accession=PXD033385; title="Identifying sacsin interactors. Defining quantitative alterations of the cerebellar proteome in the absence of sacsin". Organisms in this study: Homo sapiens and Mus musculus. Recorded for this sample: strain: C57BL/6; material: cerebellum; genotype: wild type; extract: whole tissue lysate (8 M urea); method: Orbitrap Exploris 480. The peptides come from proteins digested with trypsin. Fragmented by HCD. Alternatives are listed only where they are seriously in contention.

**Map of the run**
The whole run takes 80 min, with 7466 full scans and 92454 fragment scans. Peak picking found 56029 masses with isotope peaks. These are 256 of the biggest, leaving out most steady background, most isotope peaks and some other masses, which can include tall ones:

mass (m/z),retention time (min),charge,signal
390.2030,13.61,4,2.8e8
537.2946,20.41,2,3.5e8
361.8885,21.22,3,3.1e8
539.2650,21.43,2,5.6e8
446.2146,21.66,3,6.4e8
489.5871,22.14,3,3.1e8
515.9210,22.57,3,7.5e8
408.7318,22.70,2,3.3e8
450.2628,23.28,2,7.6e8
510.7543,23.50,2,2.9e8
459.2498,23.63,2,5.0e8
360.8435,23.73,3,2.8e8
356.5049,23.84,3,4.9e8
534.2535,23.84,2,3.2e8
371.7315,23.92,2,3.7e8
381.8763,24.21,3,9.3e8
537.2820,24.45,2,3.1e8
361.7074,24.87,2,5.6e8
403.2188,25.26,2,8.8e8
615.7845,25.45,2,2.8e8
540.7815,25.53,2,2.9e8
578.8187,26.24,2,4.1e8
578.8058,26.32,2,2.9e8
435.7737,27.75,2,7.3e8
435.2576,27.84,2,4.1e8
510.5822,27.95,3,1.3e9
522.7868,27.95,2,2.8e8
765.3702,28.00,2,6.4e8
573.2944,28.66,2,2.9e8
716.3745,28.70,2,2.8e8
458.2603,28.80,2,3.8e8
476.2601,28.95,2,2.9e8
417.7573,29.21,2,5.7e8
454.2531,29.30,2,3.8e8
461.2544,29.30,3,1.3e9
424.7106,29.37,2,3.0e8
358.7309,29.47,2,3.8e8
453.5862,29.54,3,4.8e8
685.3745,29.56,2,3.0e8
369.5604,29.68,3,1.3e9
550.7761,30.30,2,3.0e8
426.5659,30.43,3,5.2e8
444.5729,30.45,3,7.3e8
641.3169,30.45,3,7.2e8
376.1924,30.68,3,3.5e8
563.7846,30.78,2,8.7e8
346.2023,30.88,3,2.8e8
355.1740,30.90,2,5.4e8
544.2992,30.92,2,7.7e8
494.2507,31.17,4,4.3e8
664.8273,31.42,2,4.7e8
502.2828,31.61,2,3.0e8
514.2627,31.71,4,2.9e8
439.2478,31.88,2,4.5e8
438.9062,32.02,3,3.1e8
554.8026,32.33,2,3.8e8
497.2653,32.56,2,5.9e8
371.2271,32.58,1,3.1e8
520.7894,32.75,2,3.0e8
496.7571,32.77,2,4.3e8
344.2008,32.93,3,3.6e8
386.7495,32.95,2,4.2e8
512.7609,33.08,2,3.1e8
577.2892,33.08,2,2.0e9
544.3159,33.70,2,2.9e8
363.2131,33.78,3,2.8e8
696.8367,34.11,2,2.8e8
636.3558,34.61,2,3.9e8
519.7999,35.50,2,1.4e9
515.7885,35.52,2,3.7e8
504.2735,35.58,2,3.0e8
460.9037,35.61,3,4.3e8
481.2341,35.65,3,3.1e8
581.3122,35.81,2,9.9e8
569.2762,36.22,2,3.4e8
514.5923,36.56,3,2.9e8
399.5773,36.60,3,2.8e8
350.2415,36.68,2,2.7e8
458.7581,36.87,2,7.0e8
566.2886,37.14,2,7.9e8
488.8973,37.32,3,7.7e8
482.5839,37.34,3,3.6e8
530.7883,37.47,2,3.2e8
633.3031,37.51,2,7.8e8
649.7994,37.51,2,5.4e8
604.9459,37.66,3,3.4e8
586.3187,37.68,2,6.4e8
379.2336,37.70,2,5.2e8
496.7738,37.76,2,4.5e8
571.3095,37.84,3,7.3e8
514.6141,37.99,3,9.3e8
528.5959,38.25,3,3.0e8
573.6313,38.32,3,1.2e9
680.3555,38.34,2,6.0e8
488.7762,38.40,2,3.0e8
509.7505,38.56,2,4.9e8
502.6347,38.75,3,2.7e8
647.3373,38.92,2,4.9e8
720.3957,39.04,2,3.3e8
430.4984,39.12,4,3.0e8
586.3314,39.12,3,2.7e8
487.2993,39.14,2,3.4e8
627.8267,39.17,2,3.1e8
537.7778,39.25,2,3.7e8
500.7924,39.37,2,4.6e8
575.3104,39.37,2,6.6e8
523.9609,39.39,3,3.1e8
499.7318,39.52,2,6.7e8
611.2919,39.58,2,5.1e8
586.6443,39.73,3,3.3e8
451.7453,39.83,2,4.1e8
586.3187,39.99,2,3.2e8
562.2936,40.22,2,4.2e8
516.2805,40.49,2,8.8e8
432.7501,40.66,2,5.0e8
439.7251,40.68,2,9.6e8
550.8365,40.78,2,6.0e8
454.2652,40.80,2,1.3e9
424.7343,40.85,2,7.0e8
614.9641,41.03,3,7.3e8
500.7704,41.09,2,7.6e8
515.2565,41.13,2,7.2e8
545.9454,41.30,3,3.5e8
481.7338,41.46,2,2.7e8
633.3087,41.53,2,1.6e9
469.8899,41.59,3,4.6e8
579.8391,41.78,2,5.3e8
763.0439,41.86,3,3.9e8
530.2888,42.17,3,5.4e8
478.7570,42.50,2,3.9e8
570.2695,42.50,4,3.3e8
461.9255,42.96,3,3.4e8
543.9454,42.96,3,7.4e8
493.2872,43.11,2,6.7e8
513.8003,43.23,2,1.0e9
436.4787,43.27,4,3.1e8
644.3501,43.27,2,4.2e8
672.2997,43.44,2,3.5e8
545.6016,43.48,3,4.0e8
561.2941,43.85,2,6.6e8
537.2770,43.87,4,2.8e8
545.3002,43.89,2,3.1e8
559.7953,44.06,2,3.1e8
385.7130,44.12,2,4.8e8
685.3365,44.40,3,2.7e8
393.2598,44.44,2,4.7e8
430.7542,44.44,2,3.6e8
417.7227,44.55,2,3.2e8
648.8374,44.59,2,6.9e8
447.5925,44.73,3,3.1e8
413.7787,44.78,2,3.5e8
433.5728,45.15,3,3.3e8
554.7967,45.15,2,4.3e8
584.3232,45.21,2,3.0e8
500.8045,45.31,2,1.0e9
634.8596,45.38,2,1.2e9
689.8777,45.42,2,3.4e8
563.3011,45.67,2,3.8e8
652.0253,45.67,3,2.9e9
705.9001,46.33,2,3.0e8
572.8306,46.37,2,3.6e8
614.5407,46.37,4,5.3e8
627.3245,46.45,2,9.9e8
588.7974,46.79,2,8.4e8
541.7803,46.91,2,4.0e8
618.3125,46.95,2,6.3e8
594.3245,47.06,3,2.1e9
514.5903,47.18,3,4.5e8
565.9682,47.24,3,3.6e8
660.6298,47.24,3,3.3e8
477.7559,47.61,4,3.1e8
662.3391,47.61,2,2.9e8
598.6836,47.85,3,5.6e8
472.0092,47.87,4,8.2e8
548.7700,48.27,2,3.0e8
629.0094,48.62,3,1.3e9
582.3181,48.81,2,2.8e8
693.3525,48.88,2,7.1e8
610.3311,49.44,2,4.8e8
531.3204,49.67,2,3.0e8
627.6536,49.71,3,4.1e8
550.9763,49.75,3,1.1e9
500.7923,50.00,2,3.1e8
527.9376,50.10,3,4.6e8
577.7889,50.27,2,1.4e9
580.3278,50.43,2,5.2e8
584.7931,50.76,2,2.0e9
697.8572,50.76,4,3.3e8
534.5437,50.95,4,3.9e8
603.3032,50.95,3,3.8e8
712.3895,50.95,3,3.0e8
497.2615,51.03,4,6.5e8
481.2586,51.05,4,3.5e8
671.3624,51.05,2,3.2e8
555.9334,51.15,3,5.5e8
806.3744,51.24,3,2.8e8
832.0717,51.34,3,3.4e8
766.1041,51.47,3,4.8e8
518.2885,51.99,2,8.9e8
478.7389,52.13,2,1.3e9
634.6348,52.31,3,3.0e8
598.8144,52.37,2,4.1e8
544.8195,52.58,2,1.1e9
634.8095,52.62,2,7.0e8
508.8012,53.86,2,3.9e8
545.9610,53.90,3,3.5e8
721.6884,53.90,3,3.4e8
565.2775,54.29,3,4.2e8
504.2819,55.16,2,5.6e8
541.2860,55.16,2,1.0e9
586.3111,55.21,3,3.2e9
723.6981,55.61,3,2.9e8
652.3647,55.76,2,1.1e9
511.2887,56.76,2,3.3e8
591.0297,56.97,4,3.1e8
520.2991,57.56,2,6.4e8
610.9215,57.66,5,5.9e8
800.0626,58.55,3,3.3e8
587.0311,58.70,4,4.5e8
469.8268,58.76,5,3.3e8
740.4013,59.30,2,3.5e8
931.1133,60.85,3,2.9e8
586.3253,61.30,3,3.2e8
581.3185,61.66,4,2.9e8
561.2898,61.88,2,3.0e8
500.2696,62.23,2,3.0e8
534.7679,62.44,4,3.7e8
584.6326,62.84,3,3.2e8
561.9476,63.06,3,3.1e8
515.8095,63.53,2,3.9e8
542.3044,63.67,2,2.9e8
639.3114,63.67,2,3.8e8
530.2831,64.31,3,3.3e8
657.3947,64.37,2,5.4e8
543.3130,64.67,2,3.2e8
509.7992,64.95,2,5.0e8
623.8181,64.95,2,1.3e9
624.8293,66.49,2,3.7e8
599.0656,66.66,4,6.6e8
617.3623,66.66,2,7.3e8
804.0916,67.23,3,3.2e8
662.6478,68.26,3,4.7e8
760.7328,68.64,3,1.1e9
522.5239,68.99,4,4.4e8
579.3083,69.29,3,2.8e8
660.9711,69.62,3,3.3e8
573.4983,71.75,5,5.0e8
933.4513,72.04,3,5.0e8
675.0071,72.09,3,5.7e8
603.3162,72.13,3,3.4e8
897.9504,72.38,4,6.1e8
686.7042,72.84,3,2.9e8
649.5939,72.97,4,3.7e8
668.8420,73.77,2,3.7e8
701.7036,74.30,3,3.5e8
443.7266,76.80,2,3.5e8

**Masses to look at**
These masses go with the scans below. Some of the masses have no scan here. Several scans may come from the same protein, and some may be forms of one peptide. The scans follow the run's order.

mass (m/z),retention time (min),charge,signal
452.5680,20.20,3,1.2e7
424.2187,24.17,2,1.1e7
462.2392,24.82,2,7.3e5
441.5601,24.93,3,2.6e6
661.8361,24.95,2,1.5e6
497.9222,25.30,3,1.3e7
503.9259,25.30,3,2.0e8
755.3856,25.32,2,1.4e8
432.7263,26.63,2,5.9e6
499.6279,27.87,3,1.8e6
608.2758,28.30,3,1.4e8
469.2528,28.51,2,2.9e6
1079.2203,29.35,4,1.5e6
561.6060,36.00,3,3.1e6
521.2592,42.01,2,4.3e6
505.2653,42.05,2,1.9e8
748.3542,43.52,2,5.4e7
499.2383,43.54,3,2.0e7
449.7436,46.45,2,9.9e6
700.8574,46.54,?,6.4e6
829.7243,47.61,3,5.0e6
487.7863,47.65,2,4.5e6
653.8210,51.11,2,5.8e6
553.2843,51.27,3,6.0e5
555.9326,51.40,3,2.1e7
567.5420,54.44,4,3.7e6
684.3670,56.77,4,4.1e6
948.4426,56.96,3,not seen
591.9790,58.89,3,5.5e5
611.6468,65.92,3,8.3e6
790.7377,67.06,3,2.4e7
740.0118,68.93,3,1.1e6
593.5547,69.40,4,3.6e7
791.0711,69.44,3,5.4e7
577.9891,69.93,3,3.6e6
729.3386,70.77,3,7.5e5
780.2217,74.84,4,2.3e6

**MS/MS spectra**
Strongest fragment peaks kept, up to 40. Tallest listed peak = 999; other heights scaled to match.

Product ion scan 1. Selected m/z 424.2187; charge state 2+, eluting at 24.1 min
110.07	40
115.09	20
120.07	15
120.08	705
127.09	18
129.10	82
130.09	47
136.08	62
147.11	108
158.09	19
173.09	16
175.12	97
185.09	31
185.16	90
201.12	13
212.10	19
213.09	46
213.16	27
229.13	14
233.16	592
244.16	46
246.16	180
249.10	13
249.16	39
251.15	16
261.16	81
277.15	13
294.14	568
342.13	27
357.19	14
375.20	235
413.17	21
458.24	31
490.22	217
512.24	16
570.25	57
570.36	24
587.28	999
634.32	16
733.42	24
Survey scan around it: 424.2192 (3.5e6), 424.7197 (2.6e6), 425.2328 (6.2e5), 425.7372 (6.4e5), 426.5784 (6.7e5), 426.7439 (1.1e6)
Matched peaks:
y1: 175.12
y2: 246.16
y3: 375.20
y4: 490.22
y5: 587.28
y5^2+: 294.14
b2: 261.16
y1-17: 158.09
y2-17: 229.13
y3-18: 357.19
y5-17: 570.25
a2: 233.16
int(PD-28): 185.09
int(PD): 213.09
int(PDE): 342.13
int(PDEA): 413.17
imm F: 120.08
Peptide call: FLPDEAR
Probability correct: 99%

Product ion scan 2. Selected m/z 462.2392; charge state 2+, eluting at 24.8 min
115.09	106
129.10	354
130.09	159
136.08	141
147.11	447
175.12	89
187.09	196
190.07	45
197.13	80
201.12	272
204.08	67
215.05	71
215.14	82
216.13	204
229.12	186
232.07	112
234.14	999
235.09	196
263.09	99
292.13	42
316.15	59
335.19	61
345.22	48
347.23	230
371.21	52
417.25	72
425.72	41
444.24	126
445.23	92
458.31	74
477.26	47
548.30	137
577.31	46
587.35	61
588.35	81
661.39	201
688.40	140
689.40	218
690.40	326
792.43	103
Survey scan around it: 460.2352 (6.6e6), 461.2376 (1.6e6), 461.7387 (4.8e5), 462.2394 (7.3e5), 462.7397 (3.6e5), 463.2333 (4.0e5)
Matched peaks:
y1: 147.11
y2: 234.14
y3: 335.19
y5: 477.26
y6: 548.30
y7: 661.39
y8: 792.43
b2: 263.09
y1-18: 129.10
y1-17: 130.09
y2-18: 216.13
a2: 235.09
Peptide call: MMLAAATSK
Probability correct: 99%

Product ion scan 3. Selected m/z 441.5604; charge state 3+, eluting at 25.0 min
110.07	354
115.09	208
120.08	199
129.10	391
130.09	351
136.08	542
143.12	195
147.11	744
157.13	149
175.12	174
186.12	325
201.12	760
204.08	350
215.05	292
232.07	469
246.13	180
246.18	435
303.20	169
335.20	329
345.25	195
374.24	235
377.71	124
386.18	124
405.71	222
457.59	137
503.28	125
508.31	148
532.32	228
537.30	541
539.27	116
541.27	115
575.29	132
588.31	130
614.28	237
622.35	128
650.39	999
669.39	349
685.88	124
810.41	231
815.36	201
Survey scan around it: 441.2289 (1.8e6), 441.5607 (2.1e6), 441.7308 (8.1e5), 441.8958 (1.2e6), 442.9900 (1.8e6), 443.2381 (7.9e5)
Matched peaks:
y1: 147.11
y2: 246.18
y3: 345.25
y4: 508.31
y5: 622.35
b5: 614.28
b7: 815.36
y1-18: 129.10
y1-17: 130.09
y9-17^2+: 539.27
a2: 201.12
int(RND): 386.18
imm Y: 136.08
Peptide call: DIRNDSNYVVK
Probability correct: 99%

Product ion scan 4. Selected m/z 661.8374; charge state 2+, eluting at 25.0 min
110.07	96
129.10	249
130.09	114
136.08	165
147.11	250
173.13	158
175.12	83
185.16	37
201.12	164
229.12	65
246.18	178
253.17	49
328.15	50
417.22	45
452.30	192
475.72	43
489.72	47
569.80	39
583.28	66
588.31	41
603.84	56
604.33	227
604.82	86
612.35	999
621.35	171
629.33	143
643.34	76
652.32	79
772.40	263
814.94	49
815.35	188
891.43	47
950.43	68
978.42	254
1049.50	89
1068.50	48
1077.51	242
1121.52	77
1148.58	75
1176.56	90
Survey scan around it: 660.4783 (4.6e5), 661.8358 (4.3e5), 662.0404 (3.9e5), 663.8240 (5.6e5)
Same neutral mass as scan 3, at another charge and at about the same time. Recurring here: that scan's b7, y1 and y2.
Matched peaks:
y1: 147.11
y2: 246.18
y10^2+: 604.33
b2: 229.12
b7: 815.35
b8: 978.42
b8^2+: 489.72
b9: 1077.51
b10: 1176.56
y1-18: 129.10
y1-17: 130.09
a2: 201.12
a8: 950.43
a9: 1049.50
imm Y: 136.08
Peptide call: DIRNDSNYVVK
Probability correct: 99%

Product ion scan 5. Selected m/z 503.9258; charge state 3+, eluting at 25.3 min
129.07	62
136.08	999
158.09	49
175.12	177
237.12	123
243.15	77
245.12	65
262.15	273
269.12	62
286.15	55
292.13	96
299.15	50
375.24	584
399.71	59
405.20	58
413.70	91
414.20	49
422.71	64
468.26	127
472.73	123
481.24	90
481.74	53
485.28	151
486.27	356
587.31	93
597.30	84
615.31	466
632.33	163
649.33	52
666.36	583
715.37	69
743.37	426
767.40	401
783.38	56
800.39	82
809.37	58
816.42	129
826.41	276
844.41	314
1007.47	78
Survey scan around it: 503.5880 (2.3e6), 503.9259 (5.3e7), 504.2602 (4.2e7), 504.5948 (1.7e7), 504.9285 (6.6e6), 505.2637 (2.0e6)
Matched peaks:
y1: 175.12
y2: 262.15
y3: 375.24
y5: 666.36
y6: 767.40
b2: 286.15
b4: 486.27
b5: 615.31
b6: 743.37
b7: 844.41
b7^2+: 422.71
b8: 1007.47
y1-17: 158.09
y2-17: 245.12
y4-18: 485.28
y4-18^2+: 243.15
y5-17: 649.33
b2-17: 269.12
b4-18: 468.26
b5-18: 597.30
b5-18^2+: 299.15
b7-18: 826.41
b7-18^2+: 413.70
b7-17^2+: 414.20
a5: 587.31
a6: 715.37
a7: 816.42
int(YQ): 292.13
imm Y: 136.08
Peptide call: ERISEQTYQLSR
Probability correct: 99%

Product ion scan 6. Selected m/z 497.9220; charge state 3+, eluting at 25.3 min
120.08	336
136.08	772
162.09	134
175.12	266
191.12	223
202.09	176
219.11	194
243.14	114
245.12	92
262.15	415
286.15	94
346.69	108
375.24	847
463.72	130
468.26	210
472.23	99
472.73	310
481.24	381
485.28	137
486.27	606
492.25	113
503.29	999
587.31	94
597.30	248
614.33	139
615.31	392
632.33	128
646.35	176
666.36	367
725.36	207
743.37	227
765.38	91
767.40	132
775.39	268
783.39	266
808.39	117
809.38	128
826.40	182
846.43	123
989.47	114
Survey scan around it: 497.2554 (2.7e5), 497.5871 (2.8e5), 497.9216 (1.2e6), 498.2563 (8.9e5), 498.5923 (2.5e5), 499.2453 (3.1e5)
Matched peaks: no ion series assigned
Peptide call: not identified

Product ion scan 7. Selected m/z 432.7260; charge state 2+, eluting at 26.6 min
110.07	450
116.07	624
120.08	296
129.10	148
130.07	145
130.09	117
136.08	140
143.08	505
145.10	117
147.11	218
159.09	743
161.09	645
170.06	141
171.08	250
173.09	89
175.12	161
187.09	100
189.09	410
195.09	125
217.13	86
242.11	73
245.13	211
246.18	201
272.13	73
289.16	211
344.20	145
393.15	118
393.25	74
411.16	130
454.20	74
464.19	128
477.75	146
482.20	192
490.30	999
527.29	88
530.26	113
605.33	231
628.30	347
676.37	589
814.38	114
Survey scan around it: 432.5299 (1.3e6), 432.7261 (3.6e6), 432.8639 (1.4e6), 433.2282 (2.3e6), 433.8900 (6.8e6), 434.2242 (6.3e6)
Matched peaks:
y1: 147.11
y2: 246.18
y3: 393.25
y4: 490.30
y5: 605.33
y6: 676.37
b2: 189.09
y1-18: 129.10
y1-17: 130.09
b2-18: 171.08
b3-18: 242.11
a2: 161.09
int(TA-28): 145.10
int(TA): 173.09
int(PF-28): 217.13
int(PF): 245.13
int(PFV): 344.20
imm F: 120.08
Peptide call: STADPFVK
Probability correct: 99%

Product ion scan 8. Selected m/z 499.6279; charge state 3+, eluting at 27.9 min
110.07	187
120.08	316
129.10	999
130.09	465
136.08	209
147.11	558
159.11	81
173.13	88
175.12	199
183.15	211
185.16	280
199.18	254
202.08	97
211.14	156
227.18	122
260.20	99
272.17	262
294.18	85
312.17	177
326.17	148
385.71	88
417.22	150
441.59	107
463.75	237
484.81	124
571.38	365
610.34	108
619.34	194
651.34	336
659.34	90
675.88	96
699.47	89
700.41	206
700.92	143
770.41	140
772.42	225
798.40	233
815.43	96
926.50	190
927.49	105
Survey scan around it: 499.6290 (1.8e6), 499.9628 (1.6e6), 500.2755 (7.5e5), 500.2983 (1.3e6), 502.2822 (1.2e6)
Matched peaks:
y1: 147.11
y2: 260.20
y5: 571.38
y6: 699.47
y11^2+: 700.41
b3: 417.22
b5: 651.34
b5^2+: 326.17
b6: 798.40
b7: 926.50
b7^2+: 463.75
b10^2+: 619.34
b11^2+: 675.88
y1-18: 129.10
y1-17: 130.09
b10-18^2+: 610.34
int(PL-28): 183.15
int(PL): 211.14
imm H: 110.07
imm F: 120.08
imm Y: 136.08
Peptide call: PYRPHFKPLTIK
Probability correct: 99%

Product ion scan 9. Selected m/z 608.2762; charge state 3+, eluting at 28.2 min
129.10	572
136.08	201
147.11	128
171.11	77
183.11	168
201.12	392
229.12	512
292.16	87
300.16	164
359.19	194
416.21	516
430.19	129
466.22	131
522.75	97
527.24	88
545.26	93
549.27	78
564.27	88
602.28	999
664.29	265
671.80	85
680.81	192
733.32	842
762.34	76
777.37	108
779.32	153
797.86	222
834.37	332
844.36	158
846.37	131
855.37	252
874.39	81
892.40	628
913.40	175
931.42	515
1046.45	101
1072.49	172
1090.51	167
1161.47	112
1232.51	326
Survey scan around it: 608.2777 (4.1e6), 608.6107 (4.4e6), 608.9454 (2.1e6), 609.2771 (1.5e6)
Matched peaks:
y1: 147.11
y3: 359.19
y4: 416.21
y5: 545.26
y6: 602.28
y7: 733.32
y8: 834.37
y9: 931.42
y9^2+: 466.22
y10: 1046.45
y11: 1161.47
y12: 1232.51
y13^2+: 680.81
y14^2+: 762.34
y15^2+: 797.86
y16^2+: 855.37
b2: 229.12
b3: 300.16
b7: 777.37
b8: 892.40
b10: 1090.51
y1-18: 129.10
y5-18: 527.24
y9-18: 913.40
y13-18^2+: 671.80
y16-18^2+: 846.37
b8-18: 874.39
b10-18: 1072.49
a2: 201.12
int(YK): 292.16
int(KADD): 430.19
imm Y: 136.08
Peptide call: LDAYKADDPTMGEGPDK
Probability correct: 99%

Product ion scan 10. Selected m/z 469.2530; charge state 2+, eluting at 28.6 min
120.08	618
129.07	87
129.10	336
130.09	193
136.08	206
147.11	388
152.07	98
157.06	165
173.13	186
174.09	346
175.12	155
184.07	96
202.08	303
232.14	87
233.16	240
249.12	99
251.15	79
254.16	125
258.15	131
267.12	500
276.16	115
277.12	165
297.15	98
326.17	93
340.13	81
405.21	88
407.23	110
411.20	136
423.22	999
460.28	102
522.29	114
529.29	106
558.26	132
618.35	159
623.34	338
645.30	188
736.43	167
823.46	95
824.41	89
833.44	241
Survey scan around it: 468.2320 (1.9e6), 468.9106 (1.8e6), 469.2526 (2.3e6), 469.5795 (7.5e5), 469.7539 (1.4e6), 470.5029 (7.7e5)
Matched peaks:
y1: 147.11
y3: 423.22
y4: 522.29
y5: 623.34
y6: 736.43
y7: 823.46
b2: 202.08
y1-18: 129.10
y1-17: 130.09
y3-18: 405.21
b2-18: 184.07
b3-18: 297.15
a2: 174.09
int(P[Oxidation]Y-28): 249.12
int(P[Oxidation]Y): 277.12
imm Y: 136.08
Peptide call: NSITVP[Oxidation]YK
Probability correct: 55%
Other contenders: none of these (45%)

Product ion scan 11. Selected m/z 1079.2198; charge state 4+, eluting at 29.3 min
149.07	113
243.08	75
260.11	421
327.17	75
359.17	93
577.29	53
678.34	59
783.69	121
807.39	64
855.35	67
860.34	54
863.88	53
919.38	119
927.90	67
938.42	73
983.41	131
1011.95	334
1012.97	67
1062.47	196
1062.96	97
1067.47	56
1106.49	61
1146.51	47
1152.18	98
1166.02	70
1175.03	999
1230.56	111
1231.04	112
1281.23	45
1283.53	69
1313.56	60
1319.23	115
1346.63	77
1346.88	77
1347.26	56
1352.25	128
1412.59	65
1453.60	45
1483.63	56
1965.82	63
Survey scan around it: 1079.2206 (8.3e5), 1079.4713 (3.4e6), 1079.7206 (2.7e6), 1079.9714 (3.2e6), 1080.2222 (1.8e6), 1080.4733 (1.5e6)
Matched peaks:
y6: 577.29
y7: 678.34
y8: 807.39
y9: 938.42
y10: 1067.47
y12: 1283.53
y13: 1412.59
y14: 1483.63
y17^2+: 927.90
y19^2+: 1011.95
y20^2+: 1062.47
y22^2+: 1175.03
y22^3+: 783.69
y31^3+: 1152.18
y35^3+: 1319.23
y36^3+: 1352.25
b2: 260.11
b3: 359.17
b7: 860.34
b12: 1453.60
b14^2+: 855.35
b15^2+: 919.38
b16: 1965.82
b16^2+: 983.41
b19^2+: 1146.51
b21^2+: 1230.56
y22-18^2+: 1166.02
b2-17: 243.08
int(PQT): 327.17
Peptide call: MQVDQEEPHTEEQQQQPQTPAENKAESEEMETSQAGSK
Probability correct: 90%

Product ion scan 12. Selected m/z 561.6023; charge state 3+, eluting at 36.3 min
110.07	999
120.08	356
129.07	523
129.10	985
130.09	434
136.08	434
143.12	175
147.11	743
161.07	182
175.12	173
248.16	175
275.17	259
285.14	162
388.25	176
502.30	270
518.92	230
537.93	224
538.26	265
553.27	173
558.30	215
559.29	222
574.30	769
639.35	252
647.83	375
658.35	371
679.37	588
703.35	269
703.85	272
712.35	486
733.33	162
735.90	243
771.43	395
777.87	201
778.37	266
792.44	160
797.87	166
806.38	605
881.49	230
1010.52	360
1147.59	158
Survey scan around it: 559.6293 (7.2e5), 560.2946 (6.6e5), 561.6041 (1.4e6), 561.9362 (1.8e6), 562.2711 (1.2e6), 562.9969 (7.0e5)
Matched peaks:
y1: 147.11
y3: 275.17
y4: 388.25
y5: 502.30
y6: 639.35
y8: 881.49
y9: 1010.52
y10: 1147.59
y10^2+: 574.30
y11^2+: 647.83
y12^2+: 712.35
y13^2+: 777.87
y13^3+: 518.92
y14^2+: 806.38
y14^3+: 537.93
b2: 129.07
b13^2+: 733.33
y1-18: 129.10
y1-17: 130.09
y12-18^2+: 703.35
y12-17^2+: 703.85
y14-17^2+: 797.87
int(FH): 285.14
imm H: 110.07
imm F: 120.08
y14^3+ 13C: 538.26
y13^2+ 13C: 778.37
Peptide call: AGMEFHEELHNLGAK
Probability correct: 99%

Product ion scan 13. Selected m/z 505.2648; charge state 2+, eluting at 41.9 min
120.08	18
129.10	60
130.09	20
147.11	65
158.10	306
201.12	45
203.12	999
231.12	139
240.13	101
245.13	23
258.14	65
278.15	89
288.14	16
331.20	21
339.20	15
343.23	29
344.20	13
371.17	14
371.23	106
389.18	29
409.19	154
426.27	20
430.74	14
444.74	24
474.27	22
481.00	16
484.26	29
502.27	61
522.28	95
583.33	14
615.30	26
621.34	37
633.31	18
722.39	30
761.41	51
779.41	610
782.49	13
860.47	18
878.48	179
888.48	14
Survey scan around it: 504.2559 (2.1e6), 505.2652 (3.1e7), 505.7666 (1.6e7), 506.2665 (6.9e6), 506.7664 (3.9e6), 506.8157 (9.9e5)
Matched peaks:
y1: 147.11
y2: 278.15
y3: 409.19
y4: 522.28
y5: 621.34
y6: 722.39
y7: 779.41
y8: 878.48
b2: 231.12
b3: 288.14
b4: 389.18
y1-18: 129.10
y1-17: 130.09
y7-18: 761.41
y8-18: 860.47
y8-18^2+: 430.74
b4-18: 371.17
b6-18: 583.33
a2: 203.12
int(TV): 201.12
int(VGT-18): 240.13
int(IM): 245.13
int(VGT): 258.14
int(VIM): 344.20
int(GTVI): 371.23
Peptide call: MVGTVIMMK
Probability correct: 99%

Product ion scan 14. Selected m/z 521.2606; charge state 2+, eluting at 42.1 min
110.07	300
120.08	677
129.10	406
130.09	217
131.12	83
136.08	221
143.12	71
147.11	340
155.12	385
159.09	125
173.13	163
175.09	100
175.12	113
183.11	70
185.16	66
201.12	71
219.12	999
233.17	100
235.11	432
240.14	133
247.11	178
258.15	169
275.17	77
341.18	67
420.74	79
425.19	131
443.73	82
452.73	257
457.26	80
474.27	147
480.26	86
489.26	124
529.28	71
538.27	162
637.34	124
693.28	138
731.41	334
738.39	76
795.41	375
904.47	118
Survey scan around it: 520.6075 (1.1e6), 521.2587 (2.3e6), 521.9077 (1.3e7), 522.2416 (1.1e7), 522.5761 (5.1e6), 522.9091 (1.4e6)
Matched peaks:
y1: 147.11
y3: 425.19
y4: 538.27
y5: 637.34
y6: 738.39
y7: 795.41
b2: 247.11
y1-18: 129.10
y1-17: 130.09
y7-64: 731.41
b2-64: 183.11
b3-64: 240.14
b4-64: 341.18
a2: 219.12
prec-64^2+: 489.26
int(VGT): 258.15
Peptide call: M[Oxidation]VGTVIMM[Oxidation]K
Probability correct: 55%
Other contenders: M[Oxidation]VGTVIM[Oxidation]MK (45%)
Same sequence; the site is what is uncertain.

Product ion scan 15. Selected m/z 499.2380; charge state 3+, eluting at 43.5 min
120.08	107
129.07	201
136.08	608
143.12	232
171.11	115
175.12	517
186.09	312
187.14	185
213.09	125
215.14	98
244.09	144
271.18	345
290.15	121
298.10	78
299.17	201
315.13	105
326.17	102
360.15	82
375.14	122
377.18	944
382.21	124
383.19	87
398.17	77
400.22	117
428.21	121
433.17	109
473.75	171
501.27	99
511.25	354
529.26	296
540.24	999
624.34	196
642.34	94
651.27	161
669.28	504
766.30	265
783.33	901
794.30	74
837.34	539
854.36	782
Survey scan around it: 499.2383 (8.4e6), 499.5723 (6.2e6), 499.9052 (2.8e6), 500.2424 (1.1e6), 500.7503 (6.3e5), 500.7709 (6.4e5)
Matched peaks:
y1: 175.12
y2: 290.15
y3: 377.18
y4: 540.24
y5: 669.28
y6: 783.33
y7: 854.36
b2: 129.07
b3: 186.09
b4: 299.17
b5: 428.21
b6: 529.26
b7: 642.34
y3-17: 360.15
y5-18: 651.27
y6-17: 766.30
y7-17: 837.34
b6-18: 511.25
b7-18: 624.34
a4: 271.18
a5: 400.22
a6: 501.27
int(GI-28): 143.12
int(GI): 171.11
int(TI-28): 187.14
int(TI): 215.14
int(NE): 244.09
int(ANE): 315.13
imm Y: 136.08
Peptide call: AGGIETIANEYSDR
Probability correct: 99%

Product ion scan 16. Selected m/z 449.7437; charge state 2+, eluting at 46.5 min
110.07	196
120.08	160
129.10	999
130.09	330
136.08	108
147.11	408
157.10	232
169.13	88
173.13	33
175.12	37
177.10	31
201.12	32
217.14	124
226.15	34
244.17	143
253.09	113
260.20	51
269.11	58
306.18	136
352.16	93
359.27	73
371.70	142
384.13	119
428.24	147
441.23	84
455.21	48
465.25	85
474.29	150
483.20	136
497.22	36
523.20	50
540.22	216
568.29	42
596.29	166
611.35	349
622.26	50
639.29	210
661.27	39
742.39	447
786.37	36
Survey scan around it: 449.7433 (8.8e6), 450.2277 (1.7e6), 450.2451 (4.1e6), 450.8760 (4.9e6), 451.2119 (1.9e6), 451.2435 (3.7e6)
Matched peaks:
y1: 147.11
y2: 260.20
y3: 359.27
y4: 474.29
y5: 611.35
y5^2+: 306.18
y6: 742.39
y6^2+: 371.70
b1: 157.10
b4: 540.22
b5: 639.29
y1-17: 130.09
a1: 129.10
prec-17^2+: 441.23
int(HD): 253.09
int(MH): 269.11
int(HDV): 352.16
int(MHD): 384.13
int(MHDV): 483.20
imm H: 110.07
Peptide call: [Carbamyl]-IMHDVIK
Probability correct: 90%

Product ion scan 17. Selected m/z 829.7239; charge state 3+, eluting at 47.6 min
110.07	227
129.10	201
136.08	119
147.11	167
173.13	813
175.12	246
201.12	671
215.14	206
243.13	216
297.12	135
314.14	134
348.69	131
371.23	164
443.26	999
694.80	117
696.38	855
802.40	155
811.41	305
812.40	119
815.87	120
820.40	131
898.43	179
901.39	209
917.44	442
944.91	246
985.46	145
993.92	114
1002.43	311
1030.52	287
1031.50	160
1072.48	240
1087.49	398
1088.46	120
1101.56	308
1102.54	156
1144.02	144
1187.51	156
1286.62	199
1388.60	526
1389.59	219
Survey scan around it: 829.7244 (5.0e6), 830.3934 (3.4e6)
Matched peaks:
y1: 175.12
y6: 696.38
y6^2+: 348.69
y7: 811.41
y8: 898.43
y9: 985.46
y10: 1072.48
y11: 1187.51
y14: 1388.60
y14^2+: 694.80
y18^2+: 901.39
y19^2+: 944.91
y20^2+: 1002.43
y22^2+: 1087.49
y23^2+: 1144.02
b2: 201.12
b4: 371.23
y20-17^2+: 993.92
a2: 173.13
imm H: 110.07
Peptide call: SLLGLDSGDLQGGSDSSSDPSTHVR
Probability correct: 99%

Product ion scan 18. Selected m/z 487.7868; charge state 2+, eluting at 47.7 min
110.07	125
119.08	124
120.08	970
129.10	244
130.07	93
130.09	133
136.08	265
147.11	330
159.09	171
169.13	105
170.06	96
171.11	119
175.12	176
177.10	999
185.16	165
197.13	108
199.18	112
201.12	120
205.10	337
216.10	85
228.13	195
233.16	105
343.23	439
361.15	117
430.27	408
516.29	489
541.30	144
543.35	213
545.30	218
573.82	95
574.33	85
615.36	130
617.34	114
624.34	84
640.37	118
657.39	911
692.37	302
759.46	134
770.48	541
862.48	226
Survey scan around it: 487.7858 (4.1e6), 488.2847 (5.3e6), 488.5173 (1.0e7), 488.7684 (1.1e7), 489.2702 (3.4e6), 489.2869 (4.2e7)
Matched peaks:
y1: 147.11
y3: 343.23
y4: 430.27
y5: 543.35
y6: 657.39
y7: 770.48
b2: 205.10
b5: 545.30
y1-18: 129.10
y1-17: 130.09
y6-17: 640.37
a2: 177.10
int(PV-28): 169.13
int(PV): 197.13
int(IS): 201.12
int(IN): 228.13
imm F: 120.08
Peptide call: GFINISPVK
Probability correct: 99%

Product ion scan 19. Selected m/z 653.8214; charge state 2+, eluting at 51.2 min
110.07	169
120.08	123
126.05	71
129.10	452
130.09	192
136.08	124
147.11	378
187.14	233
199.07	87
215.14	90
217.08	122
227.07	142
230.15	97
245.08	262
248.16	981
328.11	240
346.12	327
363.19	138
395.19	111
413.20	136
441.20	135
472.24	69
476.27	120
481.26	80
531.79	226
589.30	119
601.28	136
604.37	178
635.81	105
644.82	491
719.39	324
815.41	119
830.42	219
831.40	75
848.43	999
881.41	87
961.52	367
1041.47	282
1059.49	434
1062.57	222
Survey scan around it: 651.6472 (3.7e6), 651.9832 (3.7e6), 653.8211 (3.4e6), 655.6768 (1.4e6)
Matched peaks:
y1: 147.11
y2: 248.16
y3: 363.19
y4: 476.27
y5: 604.37
y6: 719.39
y7: 848.43
y8: 961.52
y8^2+: 481.26
y9: 1062.57
y9^2+: 531.79
y10^2+: 589.30
b2: 245.08
b3: 346.12
b9: 1059.49
y1-18: 129.10
y1-17: 130.09
y2-18: 230.15
y7-18: 830.42
y7-17: 831.40
b2-18: 227.07
b3-18: 328.11
b4-18: 441.20
b9-18: 1041.47
a2: 217.08
prec-18^2+: 644.82
int(TI-28): 187.14
int(TI): 215.14
int(DKLD): 472.24
Peptide call: EDTIEDKLDTK
Probability correct: 99%

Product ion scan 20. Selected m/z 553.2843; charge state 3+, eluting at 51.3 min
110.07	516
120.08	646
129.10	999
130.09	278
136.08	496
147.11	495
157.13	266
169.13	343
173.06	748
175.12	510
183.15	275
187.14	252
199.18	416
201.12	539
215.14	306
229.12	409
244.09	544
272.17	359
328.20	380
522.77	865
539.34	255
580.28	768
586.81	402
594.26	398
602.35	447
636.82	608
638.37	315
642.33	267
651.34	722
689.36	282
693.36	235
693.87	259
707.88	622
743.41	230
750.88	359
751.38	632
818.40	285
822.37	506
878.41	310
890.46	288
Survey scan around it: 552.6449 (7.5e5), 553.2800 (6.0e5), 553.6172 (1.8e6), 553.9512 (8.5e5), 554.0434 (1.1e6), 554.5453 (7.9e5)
Matched peaks:
y1: 147.11
y9^2+: 586.81
y10^2+: 651.34
y11^2+: 707.88
b2: 173.06
b3: 244.09
y1-18: 129.10
y1-17: 130.09
y10-18^2+: 642.33
Peptide call: DGALEEQIERLQEK
Probability correct: 90%

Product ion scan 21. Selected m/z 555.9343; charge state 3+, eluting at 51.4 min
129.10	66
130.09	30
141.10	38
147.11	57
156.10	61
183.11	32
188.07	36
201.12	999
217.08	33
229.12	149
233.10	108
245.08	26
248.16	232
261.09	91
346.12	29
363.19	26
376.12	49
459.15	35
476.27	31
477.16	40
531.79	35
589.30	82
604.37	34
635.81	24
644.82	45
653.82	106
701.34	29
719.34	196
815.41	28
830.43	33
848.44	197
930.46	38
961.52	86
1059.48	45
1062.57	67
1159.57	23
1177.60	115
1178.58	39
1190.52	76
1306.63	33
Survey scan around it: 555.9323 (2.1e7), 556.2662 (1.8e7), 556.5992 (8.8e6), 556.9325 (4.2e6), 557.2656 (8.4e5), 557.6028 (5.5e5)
Compared with scan 19, the neutral mass is about 359.15 Da heavier. Shared peaks include scan 19's y3, y4, y5, y7, y8, y9, y9^2+ and y10^2+.
Matched peaks:
y1: 147.11
y2: 248.16
y3: 363.19
y4: 476.27
y5: 604.37
y7: 848.44
y8: 961.52
y9: 1062.57
y9^2+: 531.79
y10: 1177.60
y10^2+: 589.30
y11: 1306.63
y11^2+: 653.82
y12^2+: 719.34
b2: 229.12
b10: 1190.52
y1-18: 129.10
y1-17: 130.09
y7-18: 830.43
y10-18: 1159.57
y11-18^2+: 644.82
a2: 201.12
int(DT): 217.08
int(ME-28): 233.10
int(ED): 245.08
int(ME): 261.09
int(EDT): 346.12
int(MED): 376.12
int(MEDT): 477.16
Peptide call: DIMEDTIEDKLDTK
Probability correct: 99%

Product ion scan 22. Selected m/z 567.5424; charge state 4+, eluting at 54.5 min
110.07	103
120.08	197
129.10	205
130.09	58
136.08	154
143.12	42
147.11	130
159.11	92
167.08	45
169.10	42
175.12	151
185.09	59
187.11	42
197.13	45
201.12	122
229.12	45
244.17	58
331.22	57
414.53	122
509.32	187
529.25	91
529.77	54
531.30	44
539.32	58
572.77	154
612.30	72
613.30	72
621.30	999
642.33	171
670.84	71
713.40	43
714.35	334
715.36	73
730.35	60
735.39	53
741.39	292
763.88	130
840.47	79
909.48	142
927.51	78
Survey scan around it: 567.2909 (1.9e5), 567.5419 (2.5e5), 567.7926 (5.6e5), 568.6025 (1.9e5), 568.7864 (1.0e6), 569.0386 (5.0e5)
Matched peaks:
y1: 175.12
y2: 331.22
y4: 531.30
y8^2+: 529.25
y9^2+: 572.77
y10^2+: 621.30
y10^3+: 414.53
y11^2+: 670.84
y12^2+: 714.35
y13^2+: 763.88
b5: 539.32
b6: 642.33
b7: 741.39
b8: 840.47
b9: 927.51
y6-17: 730.35
y10-18^2+: 612.30
b9-18: 909.48
a7: 713.40
int(VS-28): 159.11
int(PS-18): 167.08
int(VS-18): 169.10
int(PS): 185.09
int(VS): 187.11
int(PV): 197.13
int(PVVDCV): 613.30
imm F: 120.08
imm Y: 136.08
Peptide call: KPVVDCVVSVPSFYTDAERR
Probability correct: 99%

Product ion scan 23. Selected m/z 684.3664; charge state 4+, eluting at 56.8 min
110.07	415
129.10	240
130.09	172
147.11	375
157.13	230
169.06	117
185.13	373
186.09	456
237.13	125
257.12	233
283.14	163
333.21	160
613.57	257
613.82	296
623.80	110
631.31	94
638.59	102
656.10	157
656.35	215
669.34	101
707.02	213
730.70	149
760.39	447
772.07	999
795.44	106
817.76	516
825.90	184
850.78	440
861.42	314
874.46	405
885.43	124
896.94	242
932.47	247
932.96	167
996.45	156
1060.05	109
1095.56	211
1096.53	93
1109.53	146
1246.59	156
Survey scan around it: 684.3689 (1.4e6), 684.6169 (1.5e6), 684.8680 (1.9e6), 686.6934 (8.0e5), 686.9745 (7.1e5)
Matched peaks:
y1: 147.11
y3: 333.21
y13^2+: 760.39
y20^3+: 772.07
y21^3+: 817.76
y21^4+: 613.57
y22^3+: 850.78
y23^4+: 656.10
b2: 185.13
b18^3+: 707.02
b19^2+: 1095.56
b19^3+: 730.70
y1-18: 129.10
y1-17: 130.09
a2: 157.13
int(NA): 186.09
int(VH): 237.13
imm H: 110.07
y21^4+ 13C: 613.82
y23^4+ 13C: 656.35
Peptide call: IAVHPLREAIDMRENMQNAIVSVK
Probability correct: 90%

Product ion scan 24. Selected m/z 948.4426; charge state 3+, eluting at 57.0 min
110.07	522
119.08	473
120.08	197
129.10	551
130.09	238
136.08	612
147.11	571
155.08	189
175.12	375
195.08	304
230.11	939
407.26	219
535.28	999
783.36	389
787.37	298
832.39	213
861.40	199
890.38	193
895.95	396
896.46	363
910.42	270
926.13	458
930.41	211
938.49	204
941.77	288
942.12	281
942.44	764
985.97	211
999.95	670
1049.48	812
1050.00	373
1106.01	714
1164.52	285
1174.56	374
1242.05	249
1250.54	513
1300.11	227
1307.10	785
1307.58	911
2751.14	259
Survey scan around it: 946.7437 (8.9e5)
Matched peaks:
y1: 175.12
y10^2+: 535.28
y14^2+: 787.37
y16^2+: 942.44
y17^2+: 999.95
y18^2+: 1049.48
y19^2+: 1106.01
y20^2+: 1174.56
y23^3+: 910.42
prec-18^3+: 942.12
imm H: 110.07
imm F: 120.08
imm Y: 136.08
Peptide call: IMYSHLVDYFPEYDGPQRDAQAAR via the M+1 peak
Probability correct: 90%

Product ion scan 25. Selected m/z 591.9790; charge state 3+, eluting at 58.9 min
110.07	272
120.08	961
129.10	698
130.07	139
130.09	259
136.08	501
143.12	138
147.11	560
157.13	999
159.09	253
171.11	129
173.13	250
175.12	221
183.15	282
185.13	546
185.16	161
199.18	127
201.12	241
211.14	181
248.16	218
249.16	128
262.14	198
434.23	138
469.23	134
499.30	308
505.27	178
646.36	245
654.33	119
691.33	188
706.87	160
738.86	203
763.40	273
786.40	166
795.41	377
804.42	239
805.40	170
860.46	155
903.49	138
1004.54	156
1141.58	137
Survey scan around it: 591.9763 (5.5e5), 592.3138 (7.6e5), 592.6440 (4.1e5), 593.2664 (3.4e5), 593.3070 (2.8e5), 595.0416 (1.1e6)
Matched peaks:
y1: 147.11
y2: 248.16
y4: 434.23
y5: 505.27
y6: 691.33
y7: 804.42
y8: 903.49
y9: 1004.54
y10: 1141.58
y13^2+: 738.86
y14^2+: 795.41
b2: 185.13
y1-18: 129.10
y1-17: 130.09
y7-18: 786.40
b15-18^2+: 805.40
a2: 157.13
int(LS-28): 173.13
int(LS): 201.12
imm H: 110.07
imm W: 159.09
Peptide call: ALLSTM[Oxidation]HTVLWAGETK
Probability correct: 99%

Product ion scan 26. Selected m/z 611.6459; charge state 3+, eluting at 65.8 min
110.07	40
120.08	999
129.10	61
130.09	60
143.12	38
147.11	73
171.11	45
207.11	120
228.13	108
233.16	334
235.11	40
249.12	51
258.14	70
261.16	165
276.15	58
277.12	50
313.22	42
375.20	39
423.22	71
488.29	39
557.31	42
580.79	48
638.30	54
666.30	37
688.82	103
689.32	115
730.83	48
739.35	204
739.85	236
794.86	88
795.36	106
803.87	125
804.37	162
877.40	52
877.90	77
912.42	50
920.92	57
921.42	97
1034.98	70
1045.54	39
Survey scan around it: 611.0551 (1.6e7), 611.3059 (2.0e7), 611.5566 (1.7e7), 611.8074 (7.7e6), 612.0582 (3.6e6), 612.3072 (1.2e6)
Matched peaks:
y1: 147.11
y2: 261.16
y3: 375.20
y13^2+: 739.85
b2^2+: 129.10
b9: 1045.54
b10^2+: 580.79
y1-17: 130.09
y13-18^2+: 730.83
Peptide call: KKPASM[Oxidation]EEKDSLPNNK via the M+1 peak
Probability correct: 75%
Other contenders: none of these (25%)

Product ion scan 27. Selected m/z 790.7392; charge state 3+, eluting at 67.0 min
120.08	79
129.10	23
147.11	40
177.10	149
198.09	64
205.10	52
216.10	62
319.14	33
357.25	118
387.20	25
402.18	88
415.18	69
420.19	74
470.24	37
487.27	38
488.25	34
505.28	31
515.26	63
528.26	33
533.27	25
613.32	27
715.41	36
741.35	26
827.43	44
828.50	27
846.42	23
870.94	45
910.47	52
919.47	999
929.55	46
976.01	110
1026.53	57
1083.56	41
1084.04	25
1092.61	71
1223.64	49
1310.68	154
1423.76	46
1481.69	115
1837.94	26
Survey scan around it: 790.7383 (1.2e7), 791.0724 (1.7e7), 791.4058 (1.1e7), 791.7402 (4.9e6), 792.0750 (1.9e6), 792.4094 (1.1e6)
Matched peaks:
y1: 147.11
y3: 357.25
y6: 715.41
y8: 929.55
y9: 1092.61
y10: 1223.64
y11: 1310.68
y12: 1423.76
y14^2+: 827.43
y15^2+: 870.94
y16: 1837.94
y16^2+: 919.47
y17^2+: 976.01
y18^2+: 1026.53
y19^2+: 1083.56
b2: 205.10
b3: 319.14
b4: 420.19
b5: 533.27
y1-18: 129.10
y16-18^2+: 910.47
b4-18: 402.18
b5-18: 515.26
a2: 177.10
a5: 505.28
int(NT-18): 198.09
int(NT): 216.10
int(PSTE): 415.18
int(PSTEI): 528.26
imm F: 120.08
Peptide call: GFNTLPSTEISMYTLSRDPLK
Probability correct: 99%

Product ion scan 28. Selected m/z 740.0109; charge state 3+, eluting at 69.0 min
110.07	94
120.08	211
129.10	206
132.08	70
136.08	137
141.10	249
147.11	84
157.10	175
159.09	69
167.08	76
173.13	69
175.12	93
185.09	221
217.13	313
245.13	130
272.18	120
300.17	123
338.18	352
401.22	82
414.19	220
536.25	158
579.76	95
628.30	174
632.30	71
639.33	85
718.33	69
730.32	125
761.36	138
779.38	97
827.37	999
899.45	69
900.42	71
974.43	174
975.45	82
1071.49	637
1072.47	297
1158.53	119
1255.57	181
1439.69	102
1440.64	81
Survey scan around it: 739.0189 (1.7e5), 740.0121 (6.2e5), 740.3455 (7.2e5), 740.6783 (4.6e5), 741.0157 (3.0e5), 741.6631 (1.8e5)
Matched peaks:
y1: 175.12
y2: 338.18
y5: 730.32
y6: 827.37
y6^2+: 414.19
y7: 974.43
y8: 1071.49
y8^2+: 536.25
y9: 1158.53
y9^2+: 579.76
y10: 1255.57
y10^2+: 628.30
y12: 1439.69
b2: 300.17
b3: 401.22
b6: 632.30
b7: 779.38
y16-18^2+: 900.42
b7-18: 761.36
a2: 272.18
int(PS-28): 157.10
int(PS-18): 167.08
int(PS): 185.09
int(FP-28): 217.13
int(FP): 245.13
imm F: 120.08
imm Y: 136.08
imm W: 159.09
Peptide call: LWTSGSFPSPSPFPNYDYR
Probability correct: 99%

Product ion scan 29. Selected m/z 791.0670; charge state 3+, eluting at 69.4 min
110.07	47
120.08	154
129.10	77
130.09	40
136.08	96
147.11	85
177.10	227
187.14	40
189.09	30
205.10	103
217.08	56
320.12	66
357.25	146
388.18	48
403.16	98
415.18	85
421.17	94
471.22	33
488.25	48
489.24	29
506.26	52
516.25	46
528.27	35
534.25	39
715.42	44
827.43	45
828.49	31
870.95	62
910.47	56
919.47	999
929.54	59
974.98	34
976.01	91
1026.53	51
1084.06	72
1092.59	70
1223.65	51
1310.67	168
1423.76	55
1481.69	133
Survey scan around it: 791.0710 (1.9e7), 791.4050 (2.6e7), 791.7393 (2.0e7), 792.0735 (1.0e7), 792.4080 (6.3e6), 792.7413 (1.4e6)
Compared with scan 27, this peptide measures about 0.98 Da heavier. Shared peaks include that scan's y10, y11, y12, y14^2+, y15^2+, y16^2+, y17^2+ and y18^2+. Moved by the same mass, divided by the ion's charge: scan 27's b3 to 320.12, b4 to 421.17, b5 to 534.25, y19^2+ to 1084.06.
Matched peaks:
y1: 147.11
y3: 357.25
y6: 715.42
y7: 828.49
y8: 929.54
y9: 1092.59
y10: 1223.65
y11: 1310.67
y12: 1423.76
y14^2+: 827.43
y15^2+: 870.95
y16^2+: 919.47
y17^2+: 976.01
y18^2+: 1026.53
y19^2+: 1084.06
b2: 205.10
b3: 320.12
b4: 421.17
b5: 534.25
y1-18: 129.10
y1-17: 130.09
y16-18^2+: 910.47
b4-18: 403.16
b5-18: 516.25
a2: 177.10
a5: 506.26
int(ST): 189.09
int(N[Deamidated]T): 217.08
int(PSTE): 415.18
int(PSTEI): 528.27
imm F: 120.08
imm Y: 136.08
Peptide call: GFN[Deamidated]TLPSTEISMYTLSRDPLK
Probability correct: 99%

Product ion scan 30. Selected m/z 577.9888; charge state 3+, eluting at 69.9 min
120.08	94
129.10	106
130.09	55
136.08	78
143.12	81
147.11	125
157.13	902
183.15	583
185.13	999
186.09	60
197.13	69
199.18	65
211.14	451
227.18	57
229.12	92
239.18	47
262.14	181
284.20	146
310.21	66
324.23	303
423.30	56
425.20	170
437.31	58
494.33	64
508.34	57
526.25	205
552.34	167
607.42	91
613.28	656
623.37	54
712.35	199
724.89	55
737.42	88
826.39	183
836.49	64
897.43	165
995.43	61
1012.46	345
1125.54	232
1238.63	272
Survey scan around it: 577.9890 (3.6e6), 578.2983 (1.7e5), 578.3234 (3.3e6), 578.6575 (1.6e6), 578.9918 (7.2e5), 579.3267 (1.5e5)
Matched peaks:
y1: 147.11
y2: 262.14
y3: 425.20
y4: 526.25
y5: 613.28
y6: 712.35
y7: 826.39
y8: 897.43
y9: 1012.46
y10: 1125.54
y11: 1238.63
y13^2+: 724.89
b2: 185.13
b3: 284.20
b5: 494.33
b6: 607.42
y1-18: 129.10
y1-17: 130.09
y9-17: 995.43
a2: 157.13
int(PI-28): 183.15
int(AN): 186.09
int(VP): 197.13
int(IL-28): 199.18
int(PI): 211.14
int(IL): 227.18
int(LD): 229.12
int(IVP): 310.21
int(PIL): 324.23
int(IVPI): 423.30
int(PILL): 437.31
int(PILLD): 552.34
imm Y: 136.08
Peptide call: AIVPILLDANVSTYDK
Probability correct: 99%

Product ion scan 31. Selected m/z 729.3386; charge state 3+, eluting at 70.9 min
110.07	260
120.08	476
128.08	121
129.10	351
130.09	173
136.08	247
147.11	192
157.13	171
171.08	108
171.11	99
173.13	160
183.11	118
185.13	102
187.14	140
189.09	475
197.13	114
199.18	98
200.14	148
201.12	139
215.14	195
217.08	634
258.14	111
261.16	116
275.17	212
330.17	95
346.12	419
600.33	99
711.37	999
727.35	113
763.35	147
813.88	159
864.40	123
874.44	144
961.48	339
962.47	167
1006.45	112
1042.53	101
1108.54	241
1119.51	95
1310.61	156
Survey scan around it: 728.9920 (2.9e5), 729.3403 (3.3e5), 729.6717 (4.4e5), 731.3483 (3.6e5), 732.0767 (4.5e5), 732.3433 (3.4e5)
Matched peaks:
y1: 147.11
y2: 261.16
y7: 874.44
y8: 961.48
y9: 1108.54
y10: 1310.61
y13^2+: 763.35
y14^2+: 813.88
y15^2+: 864.40
b2: 217.08
b3: 346.12
y1-18: 129.10
y1-17: 130.09
a2: 189.09
int(IT-28): 187.14
int(IT-18): 197.13
int(IT): 215.14
int(LES): 330.17
imm H: 110.07
imm F: 120.08
Peptide call: SEEITTGSAW[Oxidation]FSFLESHNK
Probability correct: 90%

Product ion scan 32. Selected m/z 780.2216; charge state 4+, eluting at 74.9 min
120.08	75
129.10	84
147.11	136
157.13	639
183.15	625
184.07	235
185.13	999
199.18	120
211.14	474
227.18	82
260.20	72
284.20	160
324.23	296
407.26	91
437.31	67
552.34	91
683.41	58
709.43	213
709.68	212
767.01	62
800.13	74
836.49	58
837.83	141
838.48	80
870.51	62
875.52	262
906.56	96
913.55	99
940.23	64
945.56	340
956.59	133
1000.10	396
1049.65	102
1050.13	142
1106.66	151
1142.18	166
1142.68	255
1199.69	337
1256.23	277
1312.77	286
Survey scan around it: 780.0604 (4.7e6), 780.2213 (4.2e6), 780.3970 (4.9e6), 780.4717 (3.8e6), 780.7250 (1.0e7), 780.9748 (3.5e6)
Against scan 30, this peptide measures about 1385.91 Da heavier. The peaks in common include scan 30's b2, b3 and y1.
Matched peaks:
y1: 147.11
y2: 260.20
y3: 407.26
y5: 683.41
y12^2+: 767.01
y15^2+: 956.59
y16^2+: 1000.10
y17^2+: 1049.65
y18^2+: 1106.66
y19^2+: 1142.18
y20^2+: 1199.69
y20^3+: 800.13
y21^2+: 1256.23
y21^3+: 837.83
y22^2+: 1312.77
y22^3+: 875.52
y24^3+: 945.56
y24^4+: 709.43
b2: 185.13
b3: 284.20
b9: 906.56
y1-18: 129.10
a2: 157.13
int(PI-28): 183.15
int(IL-28): 199.18
int(PI): 211.14
int(IL): 227.18
int(PIL): 324.23
int(PILL): 437.31
int(PILLD): 552.34
imm F: 120.08
y24^4+ 13C: 709.68
y19^2+ 13C: 1142.68
Peptide call: AIVPILLDANVSTYDKIRIILLYIFLK
Probability correct: 99%

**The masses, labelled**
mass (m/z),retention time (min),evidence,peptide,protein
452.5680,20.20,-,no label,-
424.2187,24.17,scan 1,FLPDEAR,Ndufc2 (or a close relative)
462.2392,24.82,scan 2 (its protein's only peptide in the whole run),MMLAAATSK,Slc25a36 (rests on one peptide)
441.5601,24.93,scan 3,DIRNDSNYVVK,Kit
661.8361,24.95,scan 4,DIRNDSNYVVK,Kit
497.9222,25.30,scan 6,no label,-
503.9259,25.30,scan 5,ERISEQTYQLSR,Stxbp1
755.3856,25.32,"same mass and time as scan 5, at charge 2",ERISEQTYQLSR,Stxbp1
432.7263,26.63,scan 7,STADPFVK,Syt12
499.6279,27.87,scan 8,PYRPHFKPLTIK,Dnajc6
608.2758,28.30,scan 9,LDAYKADDPTMGEGPDK,Stxbp1
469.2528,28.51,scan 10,NSITVP[Oxidation]YK (uncertain),"Pura, if the peptide is right"
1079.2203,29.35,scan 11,MQVDQEEPHTEEQQQQPQTPAENKAESEEMETSQAGSK,Hspa4
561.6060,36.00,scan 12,AGMEFHEELHNLGAK,Plcl1
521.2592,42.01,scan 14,M[Oxidation]VGTVIMM[Oxidation]K (site uncertain),Vsnl1
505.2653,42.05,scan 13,MVGTVIMMK,Vsnl1
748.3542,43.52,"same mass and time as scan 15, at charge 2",AGGIETIANEYSDR,Hspa4
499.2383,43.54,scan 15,AGGIETIANEYSDR,Hspa4
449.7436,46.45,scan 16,[Carbamyl]-IMHDVIK,Stxbp1
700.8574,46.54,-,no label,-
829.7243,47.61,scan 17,SLLGLDSGDLQGGSDSSSDPSTHVR,Tsc2 (or a close relative)
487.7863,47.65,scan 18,GFINISPVK,Kit
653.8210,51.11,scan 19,EDTIEDKLDTK,Stxbp1
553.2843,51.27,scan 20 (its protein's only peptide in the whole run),DGALEEQIERLQEK,Ncbp1 (rests on one peptide)
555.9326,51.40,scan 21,DIMEDTIEDKLDTK,Stxbp1
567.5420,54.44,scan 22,KPVVDCVVSVPSFYTDAERR,Hspa4
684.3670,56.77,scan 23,IAVHPLREAIDMRENMQNAIVSVK,Plcl1
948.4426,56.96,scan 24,IMYSHLVDYFPEYDGPQRDAQAAR via the M+1 peak,Gnaq
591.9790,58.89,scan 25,ALLSTM[Oxidation]HTVLWAGETK,Dnajc6
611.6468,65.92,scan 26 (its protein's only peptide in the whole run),KKPASM[Oxidation]EEKDSLPNNK via the M+1 peak (uncertain),"UPF2, if the peptide is right (rests on one peptide)"
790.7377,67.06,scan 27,GFNTLPSTEISMYTLSRDPLK,Cacng2
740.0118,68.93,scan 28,LWTSGSFPSPSPFPNYDYR,Syt12
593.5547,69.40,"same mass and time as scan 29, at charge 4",GFN[Deamidated]TLPSTEISMYTLSRDPLK,Cacng2
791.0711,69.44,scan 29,GFN[Deamidated]TLPSTEISMYTLSRDPLK,Cacng2
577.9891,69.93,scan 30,AIVPILLDANVSTYDK,Stxbp1
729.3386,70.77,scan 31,SEEITTGSAW[Oxidation]FSFLESHNK,Pea15
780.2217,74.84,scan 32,AIVPILLDANVSTYDKIRIILLYIFLK,Stxbp1

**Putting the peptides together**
- Scans 3, 4 and 18: 2 peptides of Mast/stem cell growth factor receptor Kit (Kit, P05532). These scans cover residues 314-322 and 818-828 of its 979 residues.
- Scans 5, 9, 16, 19, 21, 30 and 32: 7 peptides of Syntaxin-binding protein 1 (Stxbp1, O08599). These scans cover residues 14-20, 209-225, 389-415, 466-477 and 484-497 of its 594 residues.
- Scans 7 and 28: 2 peptides of Synaptotagmin-12 (Syt12, Q920N7). These scans cover residues 42-60 and 317-324 of its 421 residues.
- Scans 8 and 25: 2 peptides of Auxilin (Dnajc6, Q80TZ3). These scans cover residues 248-259 and 860-875 of its 938 residues.
- Scans 11, 15 and 22: 3 peptides of Heat shock 70 kDa protein 4 (Hspa4, Q61316). These scans cover residues 20-33, 135-154 and 522-559 of its 841 residues.
- Scans 12 and 23: 2 peptides of Inactive phospholipase C-like protein 1 (Plcl1, Q3USB7). These scans cover residues 890-913 and 999-1013 of its 1096 residues.